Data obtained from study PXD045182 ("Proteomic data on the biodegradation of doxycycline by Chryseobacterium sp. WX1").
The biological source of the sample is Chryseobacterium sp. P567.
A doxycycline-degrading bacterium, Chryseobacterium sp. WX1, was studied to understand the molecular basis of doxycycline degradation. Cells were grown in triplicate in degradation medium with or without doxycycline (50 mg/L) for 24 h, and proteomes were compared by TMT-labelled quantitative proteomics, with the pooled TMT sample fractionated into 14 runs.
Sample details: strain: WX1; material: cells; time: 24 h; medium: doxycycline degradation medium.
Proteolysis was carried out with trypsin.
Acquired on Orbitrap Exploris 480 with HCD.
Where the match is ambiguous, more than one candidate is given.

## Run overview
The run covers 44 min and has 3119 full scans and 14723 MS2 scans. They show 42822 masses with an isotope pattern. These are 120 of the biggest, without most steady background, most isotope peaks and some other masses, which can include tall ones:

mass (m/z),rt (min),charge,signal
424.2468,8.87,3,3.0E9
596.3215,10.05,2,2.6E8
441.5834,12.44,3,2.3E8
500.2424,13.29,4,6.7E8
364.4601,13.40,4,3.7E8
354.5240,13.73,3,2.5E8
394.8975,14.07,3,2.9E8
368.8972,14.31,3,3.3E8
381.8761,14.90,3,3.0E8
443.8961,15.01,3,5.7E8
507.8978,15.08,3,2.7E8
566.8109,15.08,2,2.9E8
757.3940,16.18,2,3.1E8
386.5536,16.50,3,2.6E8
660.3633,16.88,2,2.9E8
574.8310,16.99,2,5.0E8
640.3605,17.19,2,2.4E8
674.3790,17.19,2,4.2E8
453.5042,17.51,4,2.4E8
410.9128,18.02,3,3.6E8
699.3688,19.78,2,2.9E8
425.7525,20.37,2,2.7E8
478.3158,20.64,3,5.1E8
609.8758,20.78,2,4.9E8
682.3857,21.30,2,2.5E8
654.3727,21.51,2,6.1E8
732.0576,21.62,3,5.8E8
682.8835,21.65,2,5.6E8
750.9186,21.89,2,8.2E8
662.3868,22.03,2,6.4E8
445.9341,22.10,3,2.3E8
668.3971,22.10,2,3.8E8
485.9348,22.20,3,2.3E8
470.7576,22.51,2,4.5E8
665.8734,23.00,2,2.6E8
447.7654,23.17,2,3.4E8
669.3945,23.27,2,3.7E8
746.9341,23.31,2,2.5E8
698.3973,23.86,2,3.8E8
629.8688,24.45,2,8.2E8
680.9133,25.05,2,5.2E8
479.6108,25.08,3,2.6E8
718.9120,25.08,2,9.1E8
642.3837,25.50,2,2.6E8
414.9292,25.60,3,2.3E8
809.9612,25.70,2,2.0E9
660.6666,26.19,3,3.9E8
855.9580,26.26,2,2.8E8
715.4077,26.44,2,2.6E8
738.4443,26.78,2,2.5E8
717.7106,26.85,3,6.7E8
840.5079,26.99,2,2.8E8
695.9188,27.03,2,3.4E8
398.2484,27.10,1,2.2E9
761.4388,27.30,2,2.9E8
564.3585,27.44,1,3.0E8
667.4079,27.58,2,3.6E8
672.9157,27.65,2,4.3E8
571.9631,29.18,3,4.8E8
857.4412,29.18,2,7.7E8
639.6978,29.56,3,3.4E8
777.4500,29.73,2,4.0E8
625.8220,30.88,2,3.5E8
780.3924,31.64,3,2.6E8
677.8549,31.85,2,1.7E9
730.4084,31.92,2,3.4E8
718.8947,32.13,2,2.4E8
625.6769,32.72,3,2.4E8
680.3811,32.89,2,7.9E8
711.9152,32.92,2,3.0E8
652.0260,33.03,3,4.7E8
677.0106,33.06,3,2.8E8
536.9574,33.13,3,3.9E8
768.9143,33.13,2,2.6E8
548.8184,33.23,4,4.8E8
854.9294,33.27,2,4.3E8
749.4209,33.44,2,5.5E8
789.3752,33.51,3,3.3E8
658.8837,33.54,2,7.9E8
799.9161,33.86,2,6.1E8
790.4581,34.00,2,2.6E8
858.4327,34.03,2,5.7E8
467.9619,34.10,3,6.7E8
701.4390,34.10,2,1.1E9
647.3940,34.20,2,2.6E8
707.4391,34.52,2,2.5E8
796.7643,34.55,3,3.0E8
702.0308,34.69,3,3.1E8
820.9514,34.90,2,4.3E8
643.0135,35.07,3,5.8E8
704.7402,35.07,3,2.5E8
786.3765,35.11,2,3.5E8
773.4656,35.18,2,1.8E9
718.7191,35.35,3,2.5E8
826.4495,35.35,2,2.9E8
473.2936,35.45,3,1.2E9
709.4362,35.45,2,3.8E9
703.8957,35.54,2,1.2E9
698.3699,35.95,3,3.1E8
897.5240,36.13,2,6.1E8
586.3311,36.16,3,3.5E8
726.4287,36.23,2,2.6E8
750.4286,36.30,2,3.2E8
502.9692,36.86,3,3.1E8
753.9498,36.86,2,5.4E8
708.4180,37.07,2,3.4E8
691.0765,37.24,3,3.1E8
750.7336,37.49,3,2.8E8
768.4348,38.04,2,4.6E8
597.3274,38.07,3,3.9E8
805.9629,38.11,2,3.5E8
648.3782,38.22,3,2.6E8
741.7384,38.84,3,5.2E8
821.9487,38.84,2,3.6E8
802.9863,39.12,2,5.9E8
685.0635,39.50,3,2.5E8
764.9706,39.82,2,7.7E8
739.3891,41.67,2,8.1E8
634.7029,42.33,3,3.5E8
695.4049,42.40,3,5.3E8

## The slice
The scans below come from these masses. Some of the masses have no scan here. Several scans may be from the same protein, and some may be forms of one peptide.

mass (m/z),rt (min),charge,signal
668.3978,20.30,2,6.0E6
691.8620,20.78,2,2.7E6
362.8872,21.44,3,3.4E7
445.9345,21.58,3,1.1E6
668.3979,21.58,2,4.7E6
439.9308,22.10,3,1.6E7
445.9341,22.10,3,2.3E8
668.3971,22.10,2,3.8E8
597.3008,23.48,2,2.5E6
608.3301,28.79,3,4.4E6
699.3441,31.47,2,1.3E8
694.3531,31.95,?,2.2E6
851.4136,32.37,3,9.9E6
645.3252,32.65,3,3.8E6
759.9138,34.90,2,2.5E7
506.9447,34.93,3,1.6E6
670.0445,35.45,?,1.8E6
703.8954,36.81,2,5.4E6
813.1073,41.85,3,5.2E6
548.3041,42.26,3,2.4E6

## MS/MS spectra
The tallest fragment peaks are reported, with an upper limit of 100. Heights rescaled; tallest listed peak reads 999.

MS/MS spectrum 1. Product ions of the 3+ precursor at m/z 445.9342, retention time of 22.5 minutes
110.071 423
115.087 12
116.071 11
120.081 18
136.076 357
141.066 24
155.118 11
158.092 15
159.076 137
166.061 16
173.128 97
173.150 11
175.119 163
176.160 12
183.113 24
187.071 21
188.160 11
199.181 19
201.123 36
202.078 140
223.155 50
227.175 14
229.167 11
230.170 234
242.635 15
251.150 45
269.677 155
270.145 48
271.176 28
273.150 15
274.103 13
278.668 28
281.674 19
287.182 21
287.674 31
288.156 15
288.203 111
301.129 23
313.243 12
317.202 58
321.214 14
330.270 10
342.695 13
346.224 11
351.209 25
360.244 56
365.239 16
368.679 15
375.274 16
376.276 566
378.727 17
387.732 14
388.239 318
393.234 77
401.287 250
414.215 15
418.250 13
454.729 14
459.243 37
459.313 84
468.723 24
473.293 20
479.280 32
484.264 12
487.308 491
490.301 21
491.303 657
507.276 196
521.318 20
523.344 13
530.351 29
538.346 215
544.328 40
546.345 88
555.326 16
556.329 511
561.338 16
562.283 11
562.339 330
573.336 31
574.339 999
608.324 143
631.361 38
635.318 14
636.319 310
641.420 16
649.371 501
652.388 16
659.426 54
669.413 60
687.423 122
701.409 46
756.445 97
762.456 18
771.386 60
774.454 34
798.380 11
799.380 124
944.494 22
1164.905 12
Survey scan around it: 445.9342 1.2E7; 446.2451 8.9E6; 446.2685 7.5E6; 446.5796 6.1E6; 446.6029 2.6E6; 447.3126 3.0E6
Hits:
1. [+229.1629]-SAVSISADK[+229.1629], 99%
Identified fragments: 574.339: b4+; 491.303: y2+; 376.276: y1+; 556.329: b4-H2O+; 649.371: y4+; 487.308: b3+; 562.339: y3+; 388.239: b2+; 230.170: intact tag; 159.076: internal SA; 687.423: b5+; 173.128: internal SI-CO; 756.445: b6-H2O+; 546.345: a4+; 459.313: a3+; 669.413: b5-H2O+; 317.202: b1+; 360.244: a2+; 659.426: a5+; 270.145: internal SIS-H2O; 544.328: y3-H2O+; 631.361: y4-H2O+; 201.123: internal SI; 774.454: b6+; 183.113: internal SI-H2O; 141.066: internal SA-H2O; 187.071: internal AD; 473.293: y2-H2O+; 281.674: y3++; 762.456: y5+; 288.156: internal SIS; 274.103: internal SAD

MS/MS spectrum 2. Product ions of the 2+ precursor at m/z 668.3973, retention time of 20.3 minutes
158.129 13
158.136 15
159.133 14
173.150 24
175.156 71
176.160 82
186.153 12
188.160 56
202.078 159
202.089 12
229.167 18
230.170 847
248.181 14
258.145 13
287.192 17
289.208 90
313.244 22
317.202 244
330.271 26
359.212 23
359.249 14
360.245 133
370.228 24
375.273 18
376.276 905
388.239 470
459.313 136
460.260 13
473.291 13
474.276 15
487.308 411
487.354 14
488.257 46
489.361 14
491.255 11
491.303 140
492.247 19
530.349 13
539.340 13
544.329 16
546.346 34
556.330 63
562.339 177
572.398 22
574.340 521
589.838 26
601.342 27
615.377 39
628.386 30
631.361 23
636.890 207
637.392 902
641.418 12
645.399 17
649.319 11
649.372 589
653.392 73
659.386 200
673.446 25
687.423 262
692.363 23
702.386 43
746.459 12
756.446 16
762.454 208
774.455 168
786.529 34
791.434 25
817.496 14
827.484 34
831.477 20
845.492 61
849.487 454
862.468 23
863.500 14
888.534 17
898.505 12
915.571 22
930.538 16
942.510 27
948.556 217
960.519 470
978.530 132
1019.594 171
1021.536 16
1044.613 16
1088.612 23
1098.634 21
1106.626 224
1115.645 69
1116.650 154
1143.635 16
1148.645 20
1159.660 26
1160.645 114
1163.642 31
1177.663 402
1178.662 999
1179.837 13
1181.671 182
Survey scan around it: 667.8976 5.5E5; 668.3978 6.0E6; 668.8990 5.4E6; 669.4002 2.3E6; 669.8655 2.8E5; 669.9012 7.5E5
The same neutral mass as scan 1, at another charge, but 2 min earlier. Shared peaks include that scan's b4+, b5+, b6+, y1+, y2+, y3+, y4+ and y5+.
Hits:
1. [+229.1629]-SAVSISADK[+229.1629], 99%
Identified fragments: 376.276: y1+; 230.170: intact tag; 649.372: y4+; 574.340: b4+; 388.239: b2+; 960.519: b8+; 849.487: y6+; 487.308: b3+; 687.423: b5+; 317.202: b1+; 948.556: y7+; 762.454: y5+; 659.386: parent-H2O++; 562.339: y3+; 1019.594: y8+; 774.455: b6+; 491.303: y2+; 459.313: a3+; 360.245: a2+; 289.208: a1+; 556.330: b4-H2O+; 845.492: b7+; 546.346: a4+; 827.484: b7-H2O+; 942.510: b8-H2O+; 370.228: b2-H2O+; 631.361: y4-H2O+; 831.477: y6-H2O+; 930.538: y7-H2O+; 544.329: y3-H2O+; 756.446: b6-H2O+; 474.276: y2-NH3+; 817.496: a7+; 359.249: y1-NH3+; 473.291: y2-H2O+; 258.145: internal AVS; 746.459: a6+

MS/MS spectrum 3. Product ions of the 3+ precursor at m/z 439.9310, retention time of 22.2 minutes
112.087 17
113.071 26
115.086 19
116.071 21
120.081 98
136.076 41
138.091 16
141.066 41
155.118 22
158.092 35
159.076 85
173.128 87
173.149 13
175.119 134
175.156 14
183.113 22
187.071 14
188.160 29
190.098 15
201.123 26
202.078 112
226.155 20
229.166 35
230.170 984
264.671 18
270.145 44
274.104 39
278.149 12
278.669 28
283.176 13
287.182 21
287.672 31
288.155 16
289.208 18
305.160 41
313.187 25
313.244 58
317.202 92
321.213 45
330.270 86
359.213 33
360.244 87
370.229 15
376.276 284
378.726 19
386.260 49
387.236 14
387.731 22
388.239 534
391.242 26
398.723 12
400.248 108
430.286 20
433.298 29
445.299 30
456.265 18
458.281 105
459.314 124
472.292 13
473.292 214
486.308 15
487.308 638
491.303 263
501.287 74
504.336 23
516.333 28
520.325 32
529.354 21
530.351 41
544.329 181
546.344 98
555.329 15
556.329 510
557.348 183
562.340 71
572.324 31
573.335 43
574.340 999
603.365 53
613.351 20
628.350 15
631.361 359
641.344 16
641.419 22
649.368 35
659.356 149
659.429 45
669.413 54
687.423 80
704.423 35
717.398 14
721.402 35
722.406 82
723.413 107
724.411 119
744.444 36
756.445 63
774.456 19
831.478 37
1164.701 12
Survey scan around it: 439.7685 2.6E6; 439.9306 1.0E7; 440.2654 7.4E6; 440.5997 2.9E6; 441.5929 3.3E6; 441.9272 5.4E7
Against scan 2, the neutral mass is about 18.01 Da lighter. Recurring here: scan 2's b1+, b2+, b3+, b4+, b5+, b6+ and y1+. Moved by the same mass: that scan's y2+ to 473.292, y3+ to 544.329, y4+ to 631.361, y5+ to 744.444, y6+ to 831.478.
Hits:
1. [+229.1629]-SAVSISAD[-18.0106]K[+229.1629], 60%
2. [+229.1629]-SAVSIS[-18.0106]ADK[+229.1629], 30%
Localization is not certain.
Identified fragments, assuming the first: 574.340: b4+; 230.170: intact tag; 487.308: b3+; 388.239: b2+; 556.329: b4-H2O+; 631.361: y4+; 376.276: y1+; 473.292: y2+; 544.329: y3+; 459.314: a3+; 546.344: a4+; 317.202: b1+; 360.244: a2+; 173.128: internal SI-CO; 159.076: internal SA; 687.423: b5+; 756.445: b6-H2O+; 669.413: b5-H2O+; 659.429: a5+; 270.145: internal SIS-H2O; 141.066: internal SA-H2O; 831.478: y6+; 744.444: y5+; 201.123: internal SI; 183.113: internal SI-H2O; 613.351: y4-H2O+; 774.456: b6+; 289.208: a1+; 456.265: y2-NH3+; 288.155: internal SIS; 370.229: b2-H2O+

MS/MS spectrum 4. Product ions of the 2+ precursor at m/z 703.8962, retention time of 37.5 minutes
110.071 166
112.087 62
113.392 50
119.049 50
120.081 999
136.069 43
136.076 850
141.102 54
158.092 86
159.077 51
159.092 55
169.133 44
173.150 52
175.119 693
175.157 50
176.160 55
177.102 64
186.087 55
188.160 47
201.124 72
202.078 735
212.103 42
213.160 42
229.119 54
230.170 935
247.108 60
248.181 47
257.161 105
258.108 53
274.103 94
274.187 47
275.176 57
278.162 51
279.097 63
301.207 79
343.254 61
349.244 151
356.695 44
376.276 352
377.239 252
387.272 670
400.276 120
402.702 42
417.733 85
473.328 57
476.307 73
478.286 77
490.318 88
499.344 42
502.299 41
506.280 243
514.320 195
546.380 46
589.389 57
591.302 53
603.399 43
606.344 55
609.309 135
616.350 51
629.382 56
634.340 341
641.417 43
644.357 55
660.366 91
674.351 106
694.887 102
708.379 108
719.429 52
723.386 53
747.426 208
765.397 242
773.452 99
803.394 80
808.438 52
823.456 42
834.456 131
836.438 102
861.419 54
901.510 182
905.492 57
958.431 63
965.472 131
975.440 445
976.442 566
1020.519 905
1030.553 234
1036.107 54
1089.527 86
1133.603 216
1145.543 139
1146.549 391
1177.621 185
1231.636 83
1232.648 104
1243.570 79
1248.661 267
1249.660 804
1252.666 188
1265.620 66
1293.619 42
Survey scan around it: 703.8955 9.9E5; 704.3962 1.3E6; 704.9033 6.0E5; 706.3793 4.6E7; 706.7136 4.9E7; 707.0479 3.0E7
Hits:
1. [+229.1629]-FEQLSADLVR, 99%
Identified fragments: 120.081: imm F; 230.170: intact tag; 1020.519: b7+; 175.119: y1+; 387.272: y3+; 634.340: b3+; 377.239: b1+; 506.280: b2+; 1030.553: y9+; 1133.603: b8+; 747.426: b4+; 901.510: y8+; 349.244: a1+; 834.456: b5+; 257.161: y2-NH3+; 694.887: parent-H2O++; 773.452: y7+; 274.103: internal SAD; 660.366: y6+; 158.092: y1-NH3+; 478.286: a2+; 112.087: imm R-NH3; 905.492: b6+; 606.344: a3+; 719.429: a4+; 274.187: y2+; 502.299: y4+

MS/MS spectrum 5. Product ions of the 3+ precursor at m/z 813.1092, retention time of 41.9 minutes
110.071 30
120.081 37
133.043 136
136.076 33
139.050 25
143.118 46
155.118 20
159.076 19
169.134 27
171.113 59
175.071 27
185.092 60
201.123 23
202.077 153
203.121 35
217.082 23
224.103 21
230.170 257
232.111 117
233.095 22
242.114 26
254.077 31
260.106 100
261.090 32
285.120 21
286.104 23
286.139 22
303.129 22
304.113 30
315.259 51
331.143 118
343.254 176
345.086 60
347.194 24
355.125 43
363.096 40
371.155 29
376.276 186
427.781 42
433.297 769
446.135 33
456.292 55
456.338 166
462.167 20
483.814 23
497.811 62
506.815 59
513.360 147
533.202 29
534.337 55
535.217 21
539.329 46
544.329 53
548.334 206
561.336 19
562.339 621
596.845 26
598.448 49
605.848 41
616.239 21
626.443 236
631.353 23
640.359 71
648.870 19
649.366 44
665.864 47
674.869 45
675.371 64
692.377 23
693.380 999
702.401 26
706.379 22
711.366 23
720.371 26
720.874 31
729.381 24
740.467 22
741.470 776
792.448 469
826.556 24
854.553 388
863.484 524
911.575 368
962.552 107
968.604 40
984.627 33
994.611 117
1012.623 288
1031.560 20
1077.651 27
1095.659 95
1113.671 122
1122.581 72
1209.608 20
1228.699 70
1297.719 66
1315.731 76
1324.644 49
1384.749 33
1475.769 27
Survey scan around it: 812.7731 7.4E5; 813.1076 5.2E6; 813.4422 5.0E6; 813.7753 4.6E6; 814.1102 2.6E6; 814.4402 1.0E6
Hits:
1. [+229.1629]-IIGIDLGTTN[+0.9840]SC[+57.0215]VAVMEGK[+229.1629], 99%
Identified fragments: 693.380: y4+; 741.470: b5+; 433.297: y2+; 562.339: y3+; 863.484: y6+; 792.448: y5+; 854.553: b6+; 911.575: b7+; 1012.623: b8+; 230.170: intact tag; 626.443: b4+; 376.276: y1+; 343.254: b1+; 456.338: b2+; 513.360: b3+; 133.043: imm C(cam); 1113.671: b9+; 331.143: internal C[+57.0215]VA; 994.611: b8-H2O+; 232.111: internal C[+57.0215]V-CO; 962.552: y7+; 260.106: internal C[+57.0215]V; 1095.659: b9-H2O+; 1315.731: b11+; 1122.581: y8+; 1228.699: b10+; 1297.719: b11-H2O+; 675.371: y4-H2O+; 345.086: internal N[+0.9840]SC[+57.0215]-H2O; 171.113: internal IG; 544.329: y3-H2O+; 315.259: a1+; 1324.644: y10+; 598.448: a4+; 143.118: internal IG-CO; 363.096: internal N[+0.9840]SC[+57.0215]; 984.627: a8+; 261.090: internal ME; 304.113: internal TN[+0.9840]S; 1475.769: b12+; 826.556: a6+; 347.194: y4++; 286.104: internal TN[+0.9840]S-H2O; 217.082: internal TN[+0.9840]; 286.139: internal GID; 233.095: internal ME-CO; 1209.608: y9+; 462.167: internal N[+0.9840]SC[+57.0215]V; 159.076: internal GT

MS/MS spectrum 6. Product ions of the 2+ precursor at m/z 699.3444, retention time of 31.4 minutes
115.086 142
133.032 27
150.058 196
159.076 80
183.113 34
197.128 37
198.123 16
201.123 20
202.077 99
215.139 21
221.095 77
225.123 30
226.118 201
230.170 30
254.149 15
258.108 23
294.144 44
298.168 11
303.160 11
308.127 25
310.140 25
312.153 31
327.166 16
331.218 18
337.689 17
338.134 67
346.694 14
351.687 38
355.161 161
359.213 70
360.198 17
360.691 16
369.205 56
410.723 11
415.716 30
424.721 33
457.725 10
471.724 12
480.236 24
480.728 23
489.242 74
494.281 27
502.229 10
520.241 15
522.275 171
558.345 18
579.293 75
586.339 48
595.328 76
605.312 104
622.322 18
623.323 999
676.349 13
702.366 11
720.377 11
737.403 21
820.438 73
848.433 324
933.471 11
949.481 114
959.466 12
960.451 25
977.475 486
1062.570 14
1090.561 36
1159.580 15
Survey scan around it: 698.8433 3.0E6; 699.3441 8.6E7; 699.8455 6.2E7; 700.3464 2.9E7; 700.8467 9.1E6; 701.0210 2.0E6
Hits:
1. [+229.1629]-EYTPQEISAM, 99%
Identified fragments: 623.323: b3+; 977.475: b6+; 848.433: b5+; 226.118: internal PQ; 150.058: y1+; 522.275: b2+; 355.161: internal PQE; 949.481: a6+; 605.312: b3-H2O+; 159.076: internal SA; 221.095: y2+; 595.328: a3+; 820.438: a5+; 359.213: b1+; 1090.561: b7+; 183.113: internal IS-H2O; 230.170: intact tag; 494.281: a2+; 960.451: b6-NH3+; 308.127: y3+; 258.108: internal QE; 201.123: internal IS; 331.218: a1+; 327.166: internal TPQ; 198.123: internal PQ-CO; 1159.580: b8-H2O+; 1062.570: a7+; 959.466: b6-H2O+; 702.366: b4-H2O+; 720.377: b4+

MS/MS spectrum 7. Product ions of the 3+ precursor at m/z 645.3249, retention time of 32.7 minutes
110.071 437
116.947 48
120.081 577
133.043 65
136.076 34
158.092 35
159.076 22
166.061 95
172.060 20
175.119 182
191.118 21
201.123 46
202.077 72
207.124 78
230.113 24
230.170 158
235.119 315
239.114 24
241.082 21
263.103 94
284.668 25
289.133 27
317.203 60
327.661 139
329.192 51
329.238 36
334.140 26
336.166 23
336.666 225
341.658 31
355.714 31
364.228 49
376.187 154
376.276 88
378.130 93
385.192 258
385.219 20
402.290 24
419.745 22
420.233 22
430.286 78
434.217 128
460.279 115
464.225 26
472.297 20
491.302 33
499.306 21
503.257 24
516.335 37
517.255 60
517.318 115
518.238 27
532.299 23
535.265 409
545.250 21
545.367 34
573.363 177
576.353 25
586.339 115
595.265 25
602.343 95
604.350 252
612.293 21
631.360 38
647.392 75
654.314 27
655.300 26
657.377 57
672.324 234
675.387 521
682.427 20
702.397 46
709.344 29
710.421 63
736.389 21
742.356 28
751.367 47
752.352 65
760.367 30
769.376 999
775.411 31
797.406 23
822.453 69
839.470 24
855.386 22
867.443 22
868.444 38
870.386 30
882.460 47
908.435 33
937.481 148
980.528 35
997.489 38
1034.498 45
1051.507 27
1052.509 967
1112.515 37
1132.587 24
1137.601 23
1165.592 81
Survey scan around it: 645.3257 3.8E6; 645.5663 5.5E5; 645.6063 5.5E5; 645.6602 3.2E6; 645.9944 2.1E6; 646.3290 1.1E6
Hits:
1. [+229.1629]-SLSSAFDDIPHTGAMR, 99%
Identified fragments: 769.376: y7+; 1052.509: b8+; 120.081: imm F; 675.387: b5+; 110.071: imm H; 535.265: y5+; 235.119: internal PH; 385.192: y7++; 604.350: b4+; 672.324: y6+; 336.666: y6++; 175.119: y1+; 230.170: intact tag; 376.187: y7-H2O++; 937.481: b7+; 327.661: y6-H2O++; 434.217: y4+; 517.318: b3+; 586.339: b4-H2O+; 263.103: internal FD; 378.130: internal FDD; 1165.592: b9+; 430.286: b2+; 207.124: internal PH-CO; 647.392: a5+; 822.453: b6+; 752.352: y7-NH3+; 317.203: b1+; 517.255: y5-H2O+; 657.377: b5-H2O+; 882.460: y8+; 751.367: y7-H2O+; 201.123: internal LS; 1034.498: b8-H2O+; 997.489: y9+; 1112.515: y10+; 158.092: y1-NH3+; 654.314: y6-H2O+; 289.133: y2-NH3+; 518.238: y5-NH3+; 464.225: internal PHTGA; 655.300: y6-NH3+; 334.140: internal AFD; 595.265: internal PHTGAM; 576.353: a4+; 230.113: internal TGA; 402.290: a2+; 239.114: internal HT; 1137.601: a9+; 336.166: internal PHT; 159.076: internal SA; 499.306: b3-H2O+

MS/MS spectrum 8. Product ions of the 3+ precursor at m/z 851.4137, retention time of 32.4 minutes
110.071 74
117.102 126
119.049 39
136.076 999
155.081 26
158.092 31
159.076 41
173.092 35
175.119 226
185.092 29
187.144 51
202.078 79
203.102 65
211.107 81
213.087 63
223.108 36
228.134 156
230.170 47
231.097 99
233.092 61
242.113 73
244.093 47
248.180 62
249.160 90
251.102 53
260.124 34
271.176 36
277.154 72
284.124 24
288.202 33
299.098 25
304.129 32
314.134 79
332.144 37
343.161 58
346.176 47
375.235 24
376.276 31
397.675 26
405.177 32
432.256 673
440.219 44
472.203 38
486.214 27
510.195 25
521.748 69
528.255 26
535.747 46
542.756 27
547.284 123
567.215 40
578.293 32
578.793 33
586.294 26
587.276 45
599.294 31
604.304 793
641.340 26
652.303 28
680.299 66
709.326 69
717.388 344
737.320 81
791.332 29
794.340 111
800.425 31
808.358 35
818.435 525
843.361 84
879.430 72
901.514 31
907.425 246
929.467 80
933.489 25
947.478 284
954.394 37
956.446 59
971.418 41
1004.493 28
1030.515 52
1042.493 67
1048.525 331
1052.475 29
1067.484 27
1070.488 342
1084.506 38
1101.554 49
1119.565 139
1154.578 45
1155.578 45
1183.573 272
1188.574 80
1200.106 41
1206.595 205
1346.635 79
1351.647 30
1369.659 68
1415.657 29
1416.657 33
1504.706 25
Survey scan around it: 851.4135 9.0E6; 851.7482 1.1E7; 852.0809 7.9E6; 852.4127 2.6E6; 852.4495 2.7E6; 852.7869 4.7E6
Hits:
1. VQDEAGHGLYLYSATETLGDGSIR, 99%
Identified fragments: 136.076: imm Y; 604.304: y6+; 432.256: y4+; 818.435: y8+; 717.388: y7+; 1070.488: b10+; 1048.525: y10+; 947.478: y9+; 1183.573: b11+; 907.425: b9+; 175.119: y1+; 1206.595: y12+; 228.134: b2+; 1119.565: y11+; 547.284: y5+; 794.340: b8+; 231.097: internal TE; 249.160: internal LY-CO; 211.107: b2-NH3+; 737.320: b7+; 929.467: y9-H2O+; 1188.574: y12-H2O+; 314.134: internal TET-H2O; 1346.635: b12+; 110.071: imm H; 242.113: internal SAT-H2O; 277.154: internal LY; 879.430: a9+; 709.326: a7+; 1369.659: y13+; 1042.493: a10+; 203.102: internal TE-CO; 213.087: internal TE-H2O; 233.092: internal YS-H2O; 343.161: b3+; 251.102: internal YS; 1030.515: y10-H2O+; 1101.554: y11-H2O+; 244.093: internal QD; 535.747: b10++; 1155.578: a11+; 587.276: y6-NH3+; 440.219: internal YLY; 159.076: internal SA; 472.203: b4+; 332.144: internal TET; 271.176: y2-NH3+; 223.108: internal YS-CO; 173.092: internal AT; 260.124: internal SAT; 1416.657: b13-H2O+ iso1; 288.202: y2+; 800.425: y8-H2O+; 158.092: y1-NH3+; 1351.647: y13-H2O+; 1052.475: b10-H2O+; 1415.657: b13-H2O+; 397.675: b8++; 155.081: internal AT-H2O; 586.294: y6-H2O+; 1504.706: b14+; 375.235: y3+

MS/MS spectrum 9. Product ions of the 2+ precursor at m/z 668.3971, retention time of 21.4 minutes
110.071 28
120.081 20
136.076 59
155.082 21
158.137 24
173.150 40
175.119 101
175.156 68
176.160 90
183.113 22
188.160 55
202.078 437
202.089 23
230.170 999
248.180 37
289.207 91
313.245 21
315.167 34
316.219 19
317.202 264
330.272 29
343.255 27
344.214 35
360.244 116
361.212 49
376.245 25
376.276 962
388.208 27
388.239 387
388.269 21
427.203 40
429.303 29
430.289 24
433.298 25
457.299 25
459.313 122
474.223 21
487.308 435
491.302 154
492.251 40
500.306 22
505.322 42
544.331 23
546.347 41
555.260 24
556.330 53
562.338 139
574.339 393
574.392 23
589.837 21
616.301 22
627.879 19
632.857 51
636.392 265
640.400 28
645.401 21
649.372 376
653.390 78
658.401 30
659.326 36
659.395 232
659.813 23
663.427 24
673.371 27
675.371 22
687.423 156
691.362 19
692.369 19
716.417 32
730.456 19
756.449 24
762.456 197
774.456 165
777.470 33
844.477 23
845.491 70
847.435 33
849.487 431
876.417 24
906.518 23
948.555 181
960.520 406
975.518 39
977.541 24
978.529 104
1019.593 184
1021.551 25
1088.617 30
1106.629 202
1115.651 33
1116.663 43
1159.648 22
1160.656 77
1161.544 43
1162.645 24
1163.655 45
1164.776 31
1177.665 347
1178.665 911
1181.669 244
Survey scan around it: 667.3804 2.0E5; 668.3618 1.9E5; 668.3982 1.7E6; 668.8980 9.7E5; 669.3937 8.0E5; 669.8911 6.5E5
The same precursor as scan 2. The peaks in common include scan 2's y1+, y2+, y3+, y4+, y5+, y6+, y7+ and y8+.
Hits:
1. [+229.1629]-SAVSISADK[+229.1629], 99%
Identified fragments: 230.170: intact tag; 376.276: y1+; 487.308: b3+; 849.487: y6+; 960.520: b8+; 574.339: b4+; 388.239: b2+; 649.372: y4+; 317.202: b1+; 659.395: parent-H2O++; 762.456: y5+; 1019.593: y8+; 948.555: y7+; 774.456: b6+; 687.423: b5+; 491.302: y2+; 562.338: y3+; 459.313: a3+; 360.244: a2+; 289.207: a1+; 845.491: b7+; 556.330: b4-H2O+; 546.347: a4+; 756.449: b6-H2O+; 544.331: y3-H2O+

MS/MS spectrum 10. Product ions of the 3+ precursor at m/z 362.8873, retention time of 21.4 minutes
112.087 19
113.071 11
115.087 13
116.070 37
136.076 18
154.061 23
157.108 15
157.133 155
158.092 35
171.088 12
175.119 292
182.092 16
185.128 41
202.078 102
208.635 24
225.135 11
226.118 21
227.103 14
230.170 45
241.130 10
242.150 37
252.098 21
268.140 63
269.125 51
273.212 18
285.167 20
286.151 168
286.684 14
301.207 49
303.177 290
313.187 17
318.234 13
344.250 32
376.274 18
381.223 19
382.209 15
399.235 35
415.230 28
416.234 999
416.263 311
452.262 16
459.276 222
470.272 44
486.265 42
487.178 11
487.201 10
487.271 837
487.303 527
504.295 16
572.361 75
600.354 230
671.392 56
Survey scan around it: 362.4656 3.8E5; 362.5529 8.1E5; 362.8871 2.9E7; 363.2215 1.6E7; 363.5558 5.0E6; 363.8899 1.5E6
Hits:
1. [+229.1629]-ADAIALQR, 99%
Identified fragments: 416.234: b2+; 487.271: b3+; 487.303: y4+; 416.263: y3+; 175.119: y1+; 303.177: y2+; 600.354: b4+; 459.276: a3+; 286.151: y2-NH3+; 157.133: internal AI-CO; 572.361: a4+; 671.392: b5+; 301.207: b1+; 230.170: intact tag; 470.272: y4-NH3+; 185.128: internal AI; 242.150: internal LQ; 158.092: y1-NH3+; 399.235: y3-NH3+; 208.635: y3++; 285.167: y2-H2O+; 112.087: imm R-NH3; 273.212: a1+; 313.187: internal ALQ; 157.108: y1-H2O+

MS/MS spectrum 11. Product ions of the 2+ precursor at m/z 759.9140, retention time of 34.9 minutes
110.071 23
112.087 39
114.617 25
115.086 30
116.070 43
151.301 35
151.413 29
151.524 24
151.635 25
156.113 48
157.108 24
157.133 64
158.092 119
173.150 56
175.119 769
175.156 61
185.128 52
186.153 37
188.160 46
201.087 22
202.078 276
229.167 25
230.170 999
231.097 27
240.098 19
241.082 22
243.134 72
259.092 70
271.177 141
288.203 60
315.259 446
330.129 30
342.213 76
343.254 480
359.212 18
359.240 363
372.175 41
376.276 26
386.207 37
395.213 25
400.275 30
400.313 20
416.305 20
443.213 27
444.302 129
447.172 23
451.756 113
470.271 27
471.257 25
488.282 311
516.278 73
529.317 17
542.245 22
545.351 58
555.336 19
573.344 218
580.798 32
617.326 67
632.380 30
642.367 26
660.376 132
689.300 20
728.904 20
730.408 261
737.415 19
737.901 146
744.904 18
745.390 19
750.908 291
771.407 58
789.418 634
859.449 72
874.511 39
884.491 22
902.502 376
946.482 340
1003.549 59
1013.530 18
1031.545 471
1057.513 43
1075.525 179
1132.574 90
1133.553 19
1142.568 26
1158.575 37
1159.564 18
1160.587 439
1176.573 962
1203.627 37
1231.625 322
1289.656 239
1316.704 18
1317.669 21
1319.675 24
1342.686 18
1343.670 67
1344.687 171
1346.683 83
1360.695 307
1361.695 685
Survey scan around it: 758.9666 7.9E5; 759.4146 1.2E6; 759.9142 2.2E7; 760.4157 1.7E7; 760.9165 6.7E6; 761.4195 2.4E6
Hits:
1. [+229.1629]-ITESELEEAIR, 99%
Identified fragments: 230.170: intact tag; 1176.573: y10+; 175.119: y1+; 789.418: b5+; 343.254: b1+; 1031.545: b7+; 315.259: a1+; 1160.587: b8+; 902.502: b6+; 359.240: y3+; 946.482: y8+; 1231.625: b9+; 488.282: y4+; 750.908: parent-H2O++; 730.408: y6+; 573.344: b3+; 1075.525: y9+; 271.177: y2-NH3+; 660.376: b4+; 444.302: b2+; 158.092: y1-NH3+; 342.213: y3-NH3+; 859.449: y7+; 243.134: internal EL; 259.092: internal EE; 617.326: y5+; 157.133: internal AI-CO; 288.203: y2+; 1003.549: a7+; 771.407: b5-H2O+; 545.351: a3+; 185.128: internal AI; 1057.513: y9-H2O+; 372.175: internal ELE; 112.087: imm R-NH3; 874.511: a6+; 1203.627: a9+; 632.380: a4+; 330.129: internal EEA; 231.097: internal TE; 443.213: internal LEEA; 470.271: y4-H2O+; 642.367: b4-H2O+; 1142.568: b8-H2O+; 471.257: y4-NH3+; 157.108: y1-H2O+; 447.172: internal TESE; 201.087: internal EA; 241.082: internal EE-H2O; 884.491: b6-H2O+; 416.305: a2+; 555.336: b3-H2O+; 1013.530: b7-H2O+

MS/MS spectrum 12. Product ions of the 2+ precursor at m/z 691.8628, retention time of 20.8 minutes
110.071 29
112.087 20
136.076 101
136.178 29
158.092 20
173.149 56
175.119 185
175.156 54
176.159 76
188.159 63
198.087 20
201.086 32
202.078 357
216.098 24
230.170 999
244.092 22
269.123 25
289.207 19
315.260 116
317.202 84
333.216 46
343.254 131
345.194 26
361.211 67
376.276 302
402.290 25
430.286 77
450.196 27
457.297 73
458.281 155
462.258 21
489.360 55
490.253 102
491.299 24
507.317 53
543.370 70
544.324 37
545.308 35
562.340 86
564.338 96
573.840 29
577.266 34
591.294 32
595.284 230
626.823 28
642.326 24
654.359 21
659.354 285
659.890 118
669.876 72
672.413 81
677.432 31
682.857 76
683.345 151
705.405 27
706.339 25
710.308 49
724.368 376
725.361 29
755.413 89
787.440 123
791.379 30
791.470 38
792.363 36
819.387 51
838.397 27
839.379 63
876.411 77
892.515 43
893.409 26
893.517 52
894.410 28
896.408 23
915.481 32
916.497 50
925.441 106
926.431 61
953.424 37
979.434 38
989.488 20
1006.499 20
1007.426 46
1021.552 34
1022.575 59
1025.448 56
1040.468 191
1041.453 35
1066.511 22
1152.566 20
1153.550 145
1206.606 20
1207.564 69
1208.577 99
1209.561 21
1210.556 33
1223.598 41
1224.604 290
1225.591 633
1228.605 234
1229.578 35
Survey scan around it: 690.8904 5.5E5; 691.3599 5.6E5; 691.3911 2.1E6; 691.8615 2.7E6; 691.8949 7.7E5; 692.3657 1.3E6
Hits:
1. [+229.1629]-LN[+0.9840]SNC[+57.0215]GMK[+229.1629], 80%
2. [+229.1629]-LNSN[+0.9840]C[+57.0215]GMK[+229.1629], 15%
Localization is not certain.
Identified fragments, assuming the first: 230.170: intact tag; 724.368: y4+; 376.276: y1+; 659.354: b4+; 1040.468: y7+; 458.281: b2+; 683.345: parent-NH3++; 343.254: b1+; 315.260: a1+; 925.441: y6+; 564.338: y3+; 876.411: b6+; 430.286: a2+; 682.857: parent-H2O++; 507.317: y2+; 819.387: b5+; 545.308: b3+; 642.326: b4-NH3+

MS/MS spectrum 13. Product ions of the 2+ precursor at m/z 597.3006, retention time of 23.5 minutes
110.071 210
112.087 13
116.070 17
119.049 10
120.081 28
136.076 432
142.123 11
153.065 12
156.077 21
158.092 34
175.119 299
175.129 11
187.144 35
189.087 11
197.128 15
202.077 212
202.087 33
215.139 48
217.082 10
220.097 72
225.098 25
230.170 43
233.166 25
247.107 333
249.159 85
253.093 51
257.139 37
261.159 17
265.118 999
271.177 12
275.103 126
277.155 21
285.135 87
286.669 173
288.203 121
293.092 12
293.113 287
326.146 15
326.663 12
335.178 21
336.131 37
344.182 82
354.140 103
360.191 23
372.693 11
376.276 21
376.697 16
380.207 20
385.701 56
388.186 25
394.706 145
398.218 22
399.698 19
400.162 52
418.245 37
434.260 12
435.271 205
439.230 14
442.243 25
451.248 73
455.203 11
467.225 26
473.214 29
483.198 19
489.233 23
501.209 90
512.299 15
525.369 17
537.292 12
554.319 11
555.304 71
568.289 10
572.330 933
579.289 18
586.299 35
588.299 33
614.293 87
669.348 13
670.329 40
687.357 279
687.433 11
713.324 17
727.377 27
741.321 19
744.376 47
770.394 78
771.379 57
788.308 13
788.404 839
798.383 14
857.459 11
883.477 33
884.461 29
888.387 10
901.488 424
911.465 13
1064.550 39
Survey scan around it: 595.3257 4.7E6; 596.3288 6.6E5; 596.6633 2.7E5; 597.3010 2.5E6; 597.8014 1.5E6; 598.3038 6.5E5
Hits:
1. EYITDHFIR, 99%
Identified fragments: 265.118: a2+; 572.330: y4+; 788.404: y6+; 136.076: imm Y; 901.488: y7+; 175.119: y1+; 293.113: b2+; 687.357: y5+; 110.071: imm H; 435.271: y3+; 286.669: y4++; 394.706: y6++; 275.103: b2-H2O+; 288.203: y2+; 354.140: internal TDH; 501.209: internal TDHF; 285.135: internal HF; 249.159: internal YI-CO; 344.182: y5++; 770.394: y6-H2O+; 451.248: y7++; 555.304: y4-NH3+; 771.379: y6-NH3+; 385.701: y6-H2O++; 400.162: internal DHF; 253.093: internal DH; 215.139: internal IT; 670.329: y5-NH3+; 1064.550: y8+; 336.131: internal TDH-H2O; 257.139: internal HF-CO; 418.245: y3-NH3+; 187.144: internal IT-CO; 158.092: y1-NH3+; 588.299: parent-H2O++; 883.477: y7-H2O+; 884.461: y7-NH3+; 120.081: imm F; 467.225: internal ITDH; 233.166: internal FI-CO; 388.186: b3-H2O+; 225.098: internal DH-CO; 442.243: y7-H2O++; 489.233: b4-H2O+; 398.218: internal HFI; 277.155: internal YI; 335.178: y5-H2O++; 741.321: b6-H2O+; 261.159: internal FI; 197.128: internal IT-H2O; 112.087: imm R-NH3; 669.348: y5-H2O+; 271.177: y2-NH3+; 189.087: internal TD-CO; 554.319: y4-H2O+; 217.082: internal TD; 888.387: b7-H2O+

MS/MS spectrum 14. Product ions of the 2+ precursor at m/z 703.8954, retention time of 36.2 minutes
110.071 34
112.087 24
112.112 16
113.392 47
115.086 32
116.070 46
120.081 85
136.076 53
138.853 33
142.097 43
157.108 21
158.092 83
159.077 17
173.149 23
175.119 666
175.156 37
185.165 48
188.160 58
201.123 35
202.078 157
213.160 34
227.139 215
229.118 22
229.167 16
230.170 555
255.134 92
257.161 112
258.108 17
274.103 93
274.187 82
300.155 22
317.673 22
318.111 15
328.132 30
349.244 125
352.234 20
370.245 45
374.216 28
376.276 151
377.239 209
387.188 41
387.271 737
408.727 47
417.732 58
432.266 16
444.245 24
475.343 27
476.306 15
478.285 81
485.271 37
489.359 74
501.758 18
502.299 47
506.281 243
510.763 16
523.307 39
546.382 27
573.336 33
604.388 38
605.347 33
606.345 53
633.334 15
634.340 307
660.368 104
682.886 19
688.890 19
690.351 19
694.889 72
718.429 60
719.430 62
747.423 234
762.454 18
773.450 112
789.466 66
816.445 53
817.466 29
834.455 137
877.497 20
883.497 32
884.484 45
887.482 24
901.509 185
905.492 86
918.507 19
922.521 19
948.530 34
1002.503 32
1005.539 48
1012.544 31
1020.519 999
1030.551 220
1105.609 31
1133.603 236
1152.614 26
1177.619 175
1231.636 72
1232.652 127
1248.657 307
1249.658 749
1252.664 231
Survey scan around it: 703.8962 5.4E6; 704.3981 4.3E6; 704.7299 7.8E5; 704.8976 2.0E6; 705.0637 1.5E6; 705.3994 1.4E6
Same precursor as scan 4. Recurring here: that scan's y1+, y2+, y3+, y4+, y6+, y7+, y8+ and y9+.
Hits:
1. [+229.1629]-FEQLSADLVR, 99%
Identified fragments: 1020.519: b7+; 387.271: y3+; 175.119: y1+; 230.170: intact tag; 634.340: b3+; 506.281: b2+; 1133.603: b8+; 747.423: b4+; 1030.551: y9+; 377.239: b1+; 901.509: y8+; 834.455: b5+; 349.244: a1+; 257.161: y2-NH3+; 773.450: y7+; 660.368: y6+; 274.103: internal SAD; 905.492: b6+; 120.081: imm F; 158.092: y1-NH3+; 274.187: y2+; 478.285: a2+; 694.889: parent-H2O++; 719.430: a4+; 816.445: b5-H2O+; 606.345: a3+; 185.165: internal LV-CO; 502.299: y4+; 370.245: y3-NH3+; 884.484: y8-NH3+; 387.188: internal LSAD; 485.271: y4-NH3+; 201.123: internal LS; 213.160: internal LV; 573.336: y5+; 1002.503: b7-H2O+; 883.497: y8-H2O+; 1012.544: y9-H2O+; 1105.609: a8+; 112.087: imm R-NH3; 887.482: b6-H2O+; 229.118: internal DL; 300.155: internal ADL; 157.108: y1-H2O+; 877.497: a6+; 159.077: internal SA; 258.108: internal EQ

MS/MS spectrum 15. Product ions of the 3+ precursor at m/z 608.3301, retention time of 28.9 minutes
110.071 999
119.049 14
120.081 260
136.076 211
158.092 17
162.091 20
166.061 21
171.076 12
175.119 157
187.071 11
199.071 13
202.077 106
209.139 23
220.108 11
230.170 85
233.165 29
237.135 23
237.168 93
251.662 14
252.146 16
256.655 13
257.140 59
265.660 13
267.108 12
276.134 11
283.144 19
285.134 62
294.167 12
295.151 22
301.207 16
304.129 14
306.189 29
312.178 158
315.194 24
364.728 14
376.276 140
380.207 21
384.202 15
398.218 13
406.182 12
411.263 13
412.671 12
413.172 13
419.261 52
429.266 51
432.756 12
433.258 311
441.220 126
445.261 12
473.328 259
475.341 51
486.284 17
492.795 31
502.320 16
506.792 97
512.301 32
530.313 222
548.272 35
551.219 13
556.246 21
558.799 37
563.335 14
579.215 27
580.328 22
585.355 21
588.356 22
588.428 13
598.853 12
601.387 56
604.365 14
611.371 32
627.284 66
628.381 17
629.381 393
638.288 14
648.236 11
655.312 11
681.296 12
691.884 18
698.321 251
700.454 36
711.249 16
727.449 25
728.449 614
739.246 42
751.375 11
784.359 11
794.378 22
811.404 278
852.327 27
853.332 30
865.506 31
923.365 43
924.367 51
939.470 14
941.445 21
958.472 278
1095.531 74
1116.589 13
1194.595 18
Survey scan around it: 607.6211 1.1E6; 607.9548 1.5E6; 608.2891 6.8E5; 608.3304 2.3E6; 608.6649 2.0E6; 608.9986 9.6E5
Hits:
1. [+229.1629]-AQTVVHFIAADEHR, 99%
Identified fragments: 110.071: imm H; 728.449: b5+; 629.381: b4+; 433.258: b6++; 811.404: y7+; 958.472: y8+; 120.081: imm F; 698.321: y6+; 530.313: b3+; 312.178: y2+; 175.119: y1+; 441.220: y3+; 506.792: b7++; 230.170: intact tag; 1095.531: y9+; 627.284: y5+; 285.134: internal HF; 257.140: internal HF-CO; 601.387: a4+; 429.266: b2+; 700.454: a5+; 548.272: y9++; 512.301: b3-H2O+; 611.371: b4-H2O+; 865.506: b6+; 209.139: internal VH-CO; 237.135: internal VH; 794.378: y7-NH3+; 295.151: y2-NH3+; 556.246: y4+; 941.445: y8-NH3+; 691.884: b11++; 1194.595: y10+; 158.092: y1-NH3+; 301.207: b1+; 502.320: a3+; 384.202: internal VHF; 563.335: b8++; 398.218: internal HFI; 598.853: b9++; 294.167: y2-H2O+; 267.108: internal EH; 681.296: y6-NH3+; 187.071: internal AD

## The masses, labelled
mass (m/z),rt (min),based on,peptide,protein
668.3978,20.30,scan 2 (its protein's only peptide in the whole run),[+229.1629]-SAVSISADK[+229.1629],rplO (rests on one peptide)
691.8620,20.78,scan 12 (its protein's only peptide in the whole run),[+229.1629]-LN[+0.9840]SNC[+57.0215]GMK[+229.1629] (site uncertain),Carboxypeptidase Q (A0AAD0YX97) (rests on one peptide)
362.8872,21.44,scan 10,[+229.1629]-ADAIALQR,dnaK
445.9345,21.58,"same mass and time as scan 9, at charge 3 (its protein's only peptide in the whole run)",[+229.1629]-SAVSISADK[+229.1629],rplO (rests on one peptide)
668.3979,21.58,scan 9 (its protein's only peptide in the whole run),[+229.1629]-SAVSISADK[+229.1629],rplO (rests on one peptide)
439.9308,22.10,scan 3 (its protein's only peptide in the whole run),[+229.1629]-SAVSISAD[-18.0106]K[+229.1629] (site uncertain),rplO (rests on one peptide)
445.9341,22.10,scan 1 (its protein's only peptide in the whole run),[+229.1629]-SAVSISADK[+229.1629],rplO (rests on one peptide)
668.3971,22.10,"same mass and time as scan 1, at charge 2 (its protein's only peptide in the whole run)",[+229.1629]-SAVSISADK[+229.1629],rplO (rests on one peptide)
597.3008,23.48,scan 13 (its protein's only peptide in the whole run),EYITDHFIR,Siderophore-interacting protein (A0AAD1DY80) (rests on one peptide)
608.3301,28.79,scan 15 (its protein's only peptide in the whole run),[+229.1629]-AQTVVHFIAADEHR,DUF2235 domain-containing protein (A0A411DJB8) (rests on one peptide)
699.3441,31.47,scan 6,[+229.1629]-EYTPQEISAM,dnaK
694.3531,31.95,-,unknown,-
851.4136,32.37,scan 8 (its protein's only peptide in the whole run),VQDEAGHGLYLYSATETLGDGSIR,"1,2-phenylacetyl-CoA epoxidase subunit A (A0A411DSI6) (rests on one peptide)"
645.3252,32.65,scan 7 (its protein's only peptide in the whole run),[+229.1629]-SLSSAFDDIPHTGAMR,Carboxypeptidase Q (A0AAD0YX97) (rests on one peptide)
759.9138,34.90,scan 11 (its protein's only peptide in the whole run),[+229.1629]-ITESELEEAIR,DUF421 domain-containing protein (A0A411DIE9) (rests on one peptide)
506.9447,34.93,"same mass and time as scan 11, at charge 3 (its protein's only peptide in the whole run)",[+229.1629]-ITESELEEAIR,DUF421 domain-containing protein (A0A411DIE9) (rests on one peptide)
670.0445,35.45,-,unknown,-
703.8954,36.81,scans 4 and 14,[+229.1629]-FEQLSADLVR,dnaK
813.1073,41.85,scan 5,[+229.1629]-IIGIDLGTTN[+0.9840]SC[+57.0215]VAVMEGK[+229.1629],dnaK
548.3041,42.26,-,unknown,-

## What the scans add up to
- Scans 4, 5, 6, 10 and 14: 4 peptides of Chaperone protein DnaK (dnaK, A0A411DJJ7, Chryseobacterium indologenes). These scans cover residues 4-22, 107-116, 248-255 and 299-308 of its 632 residues.
- Scans 7 and 12: 2 peptides of Carboxypeptidase Q (EG352_01590, A0AAD0YX97, Chryseobacterium indologenes). These scans cover residues 194-209 and 243-250 of its 452 residues.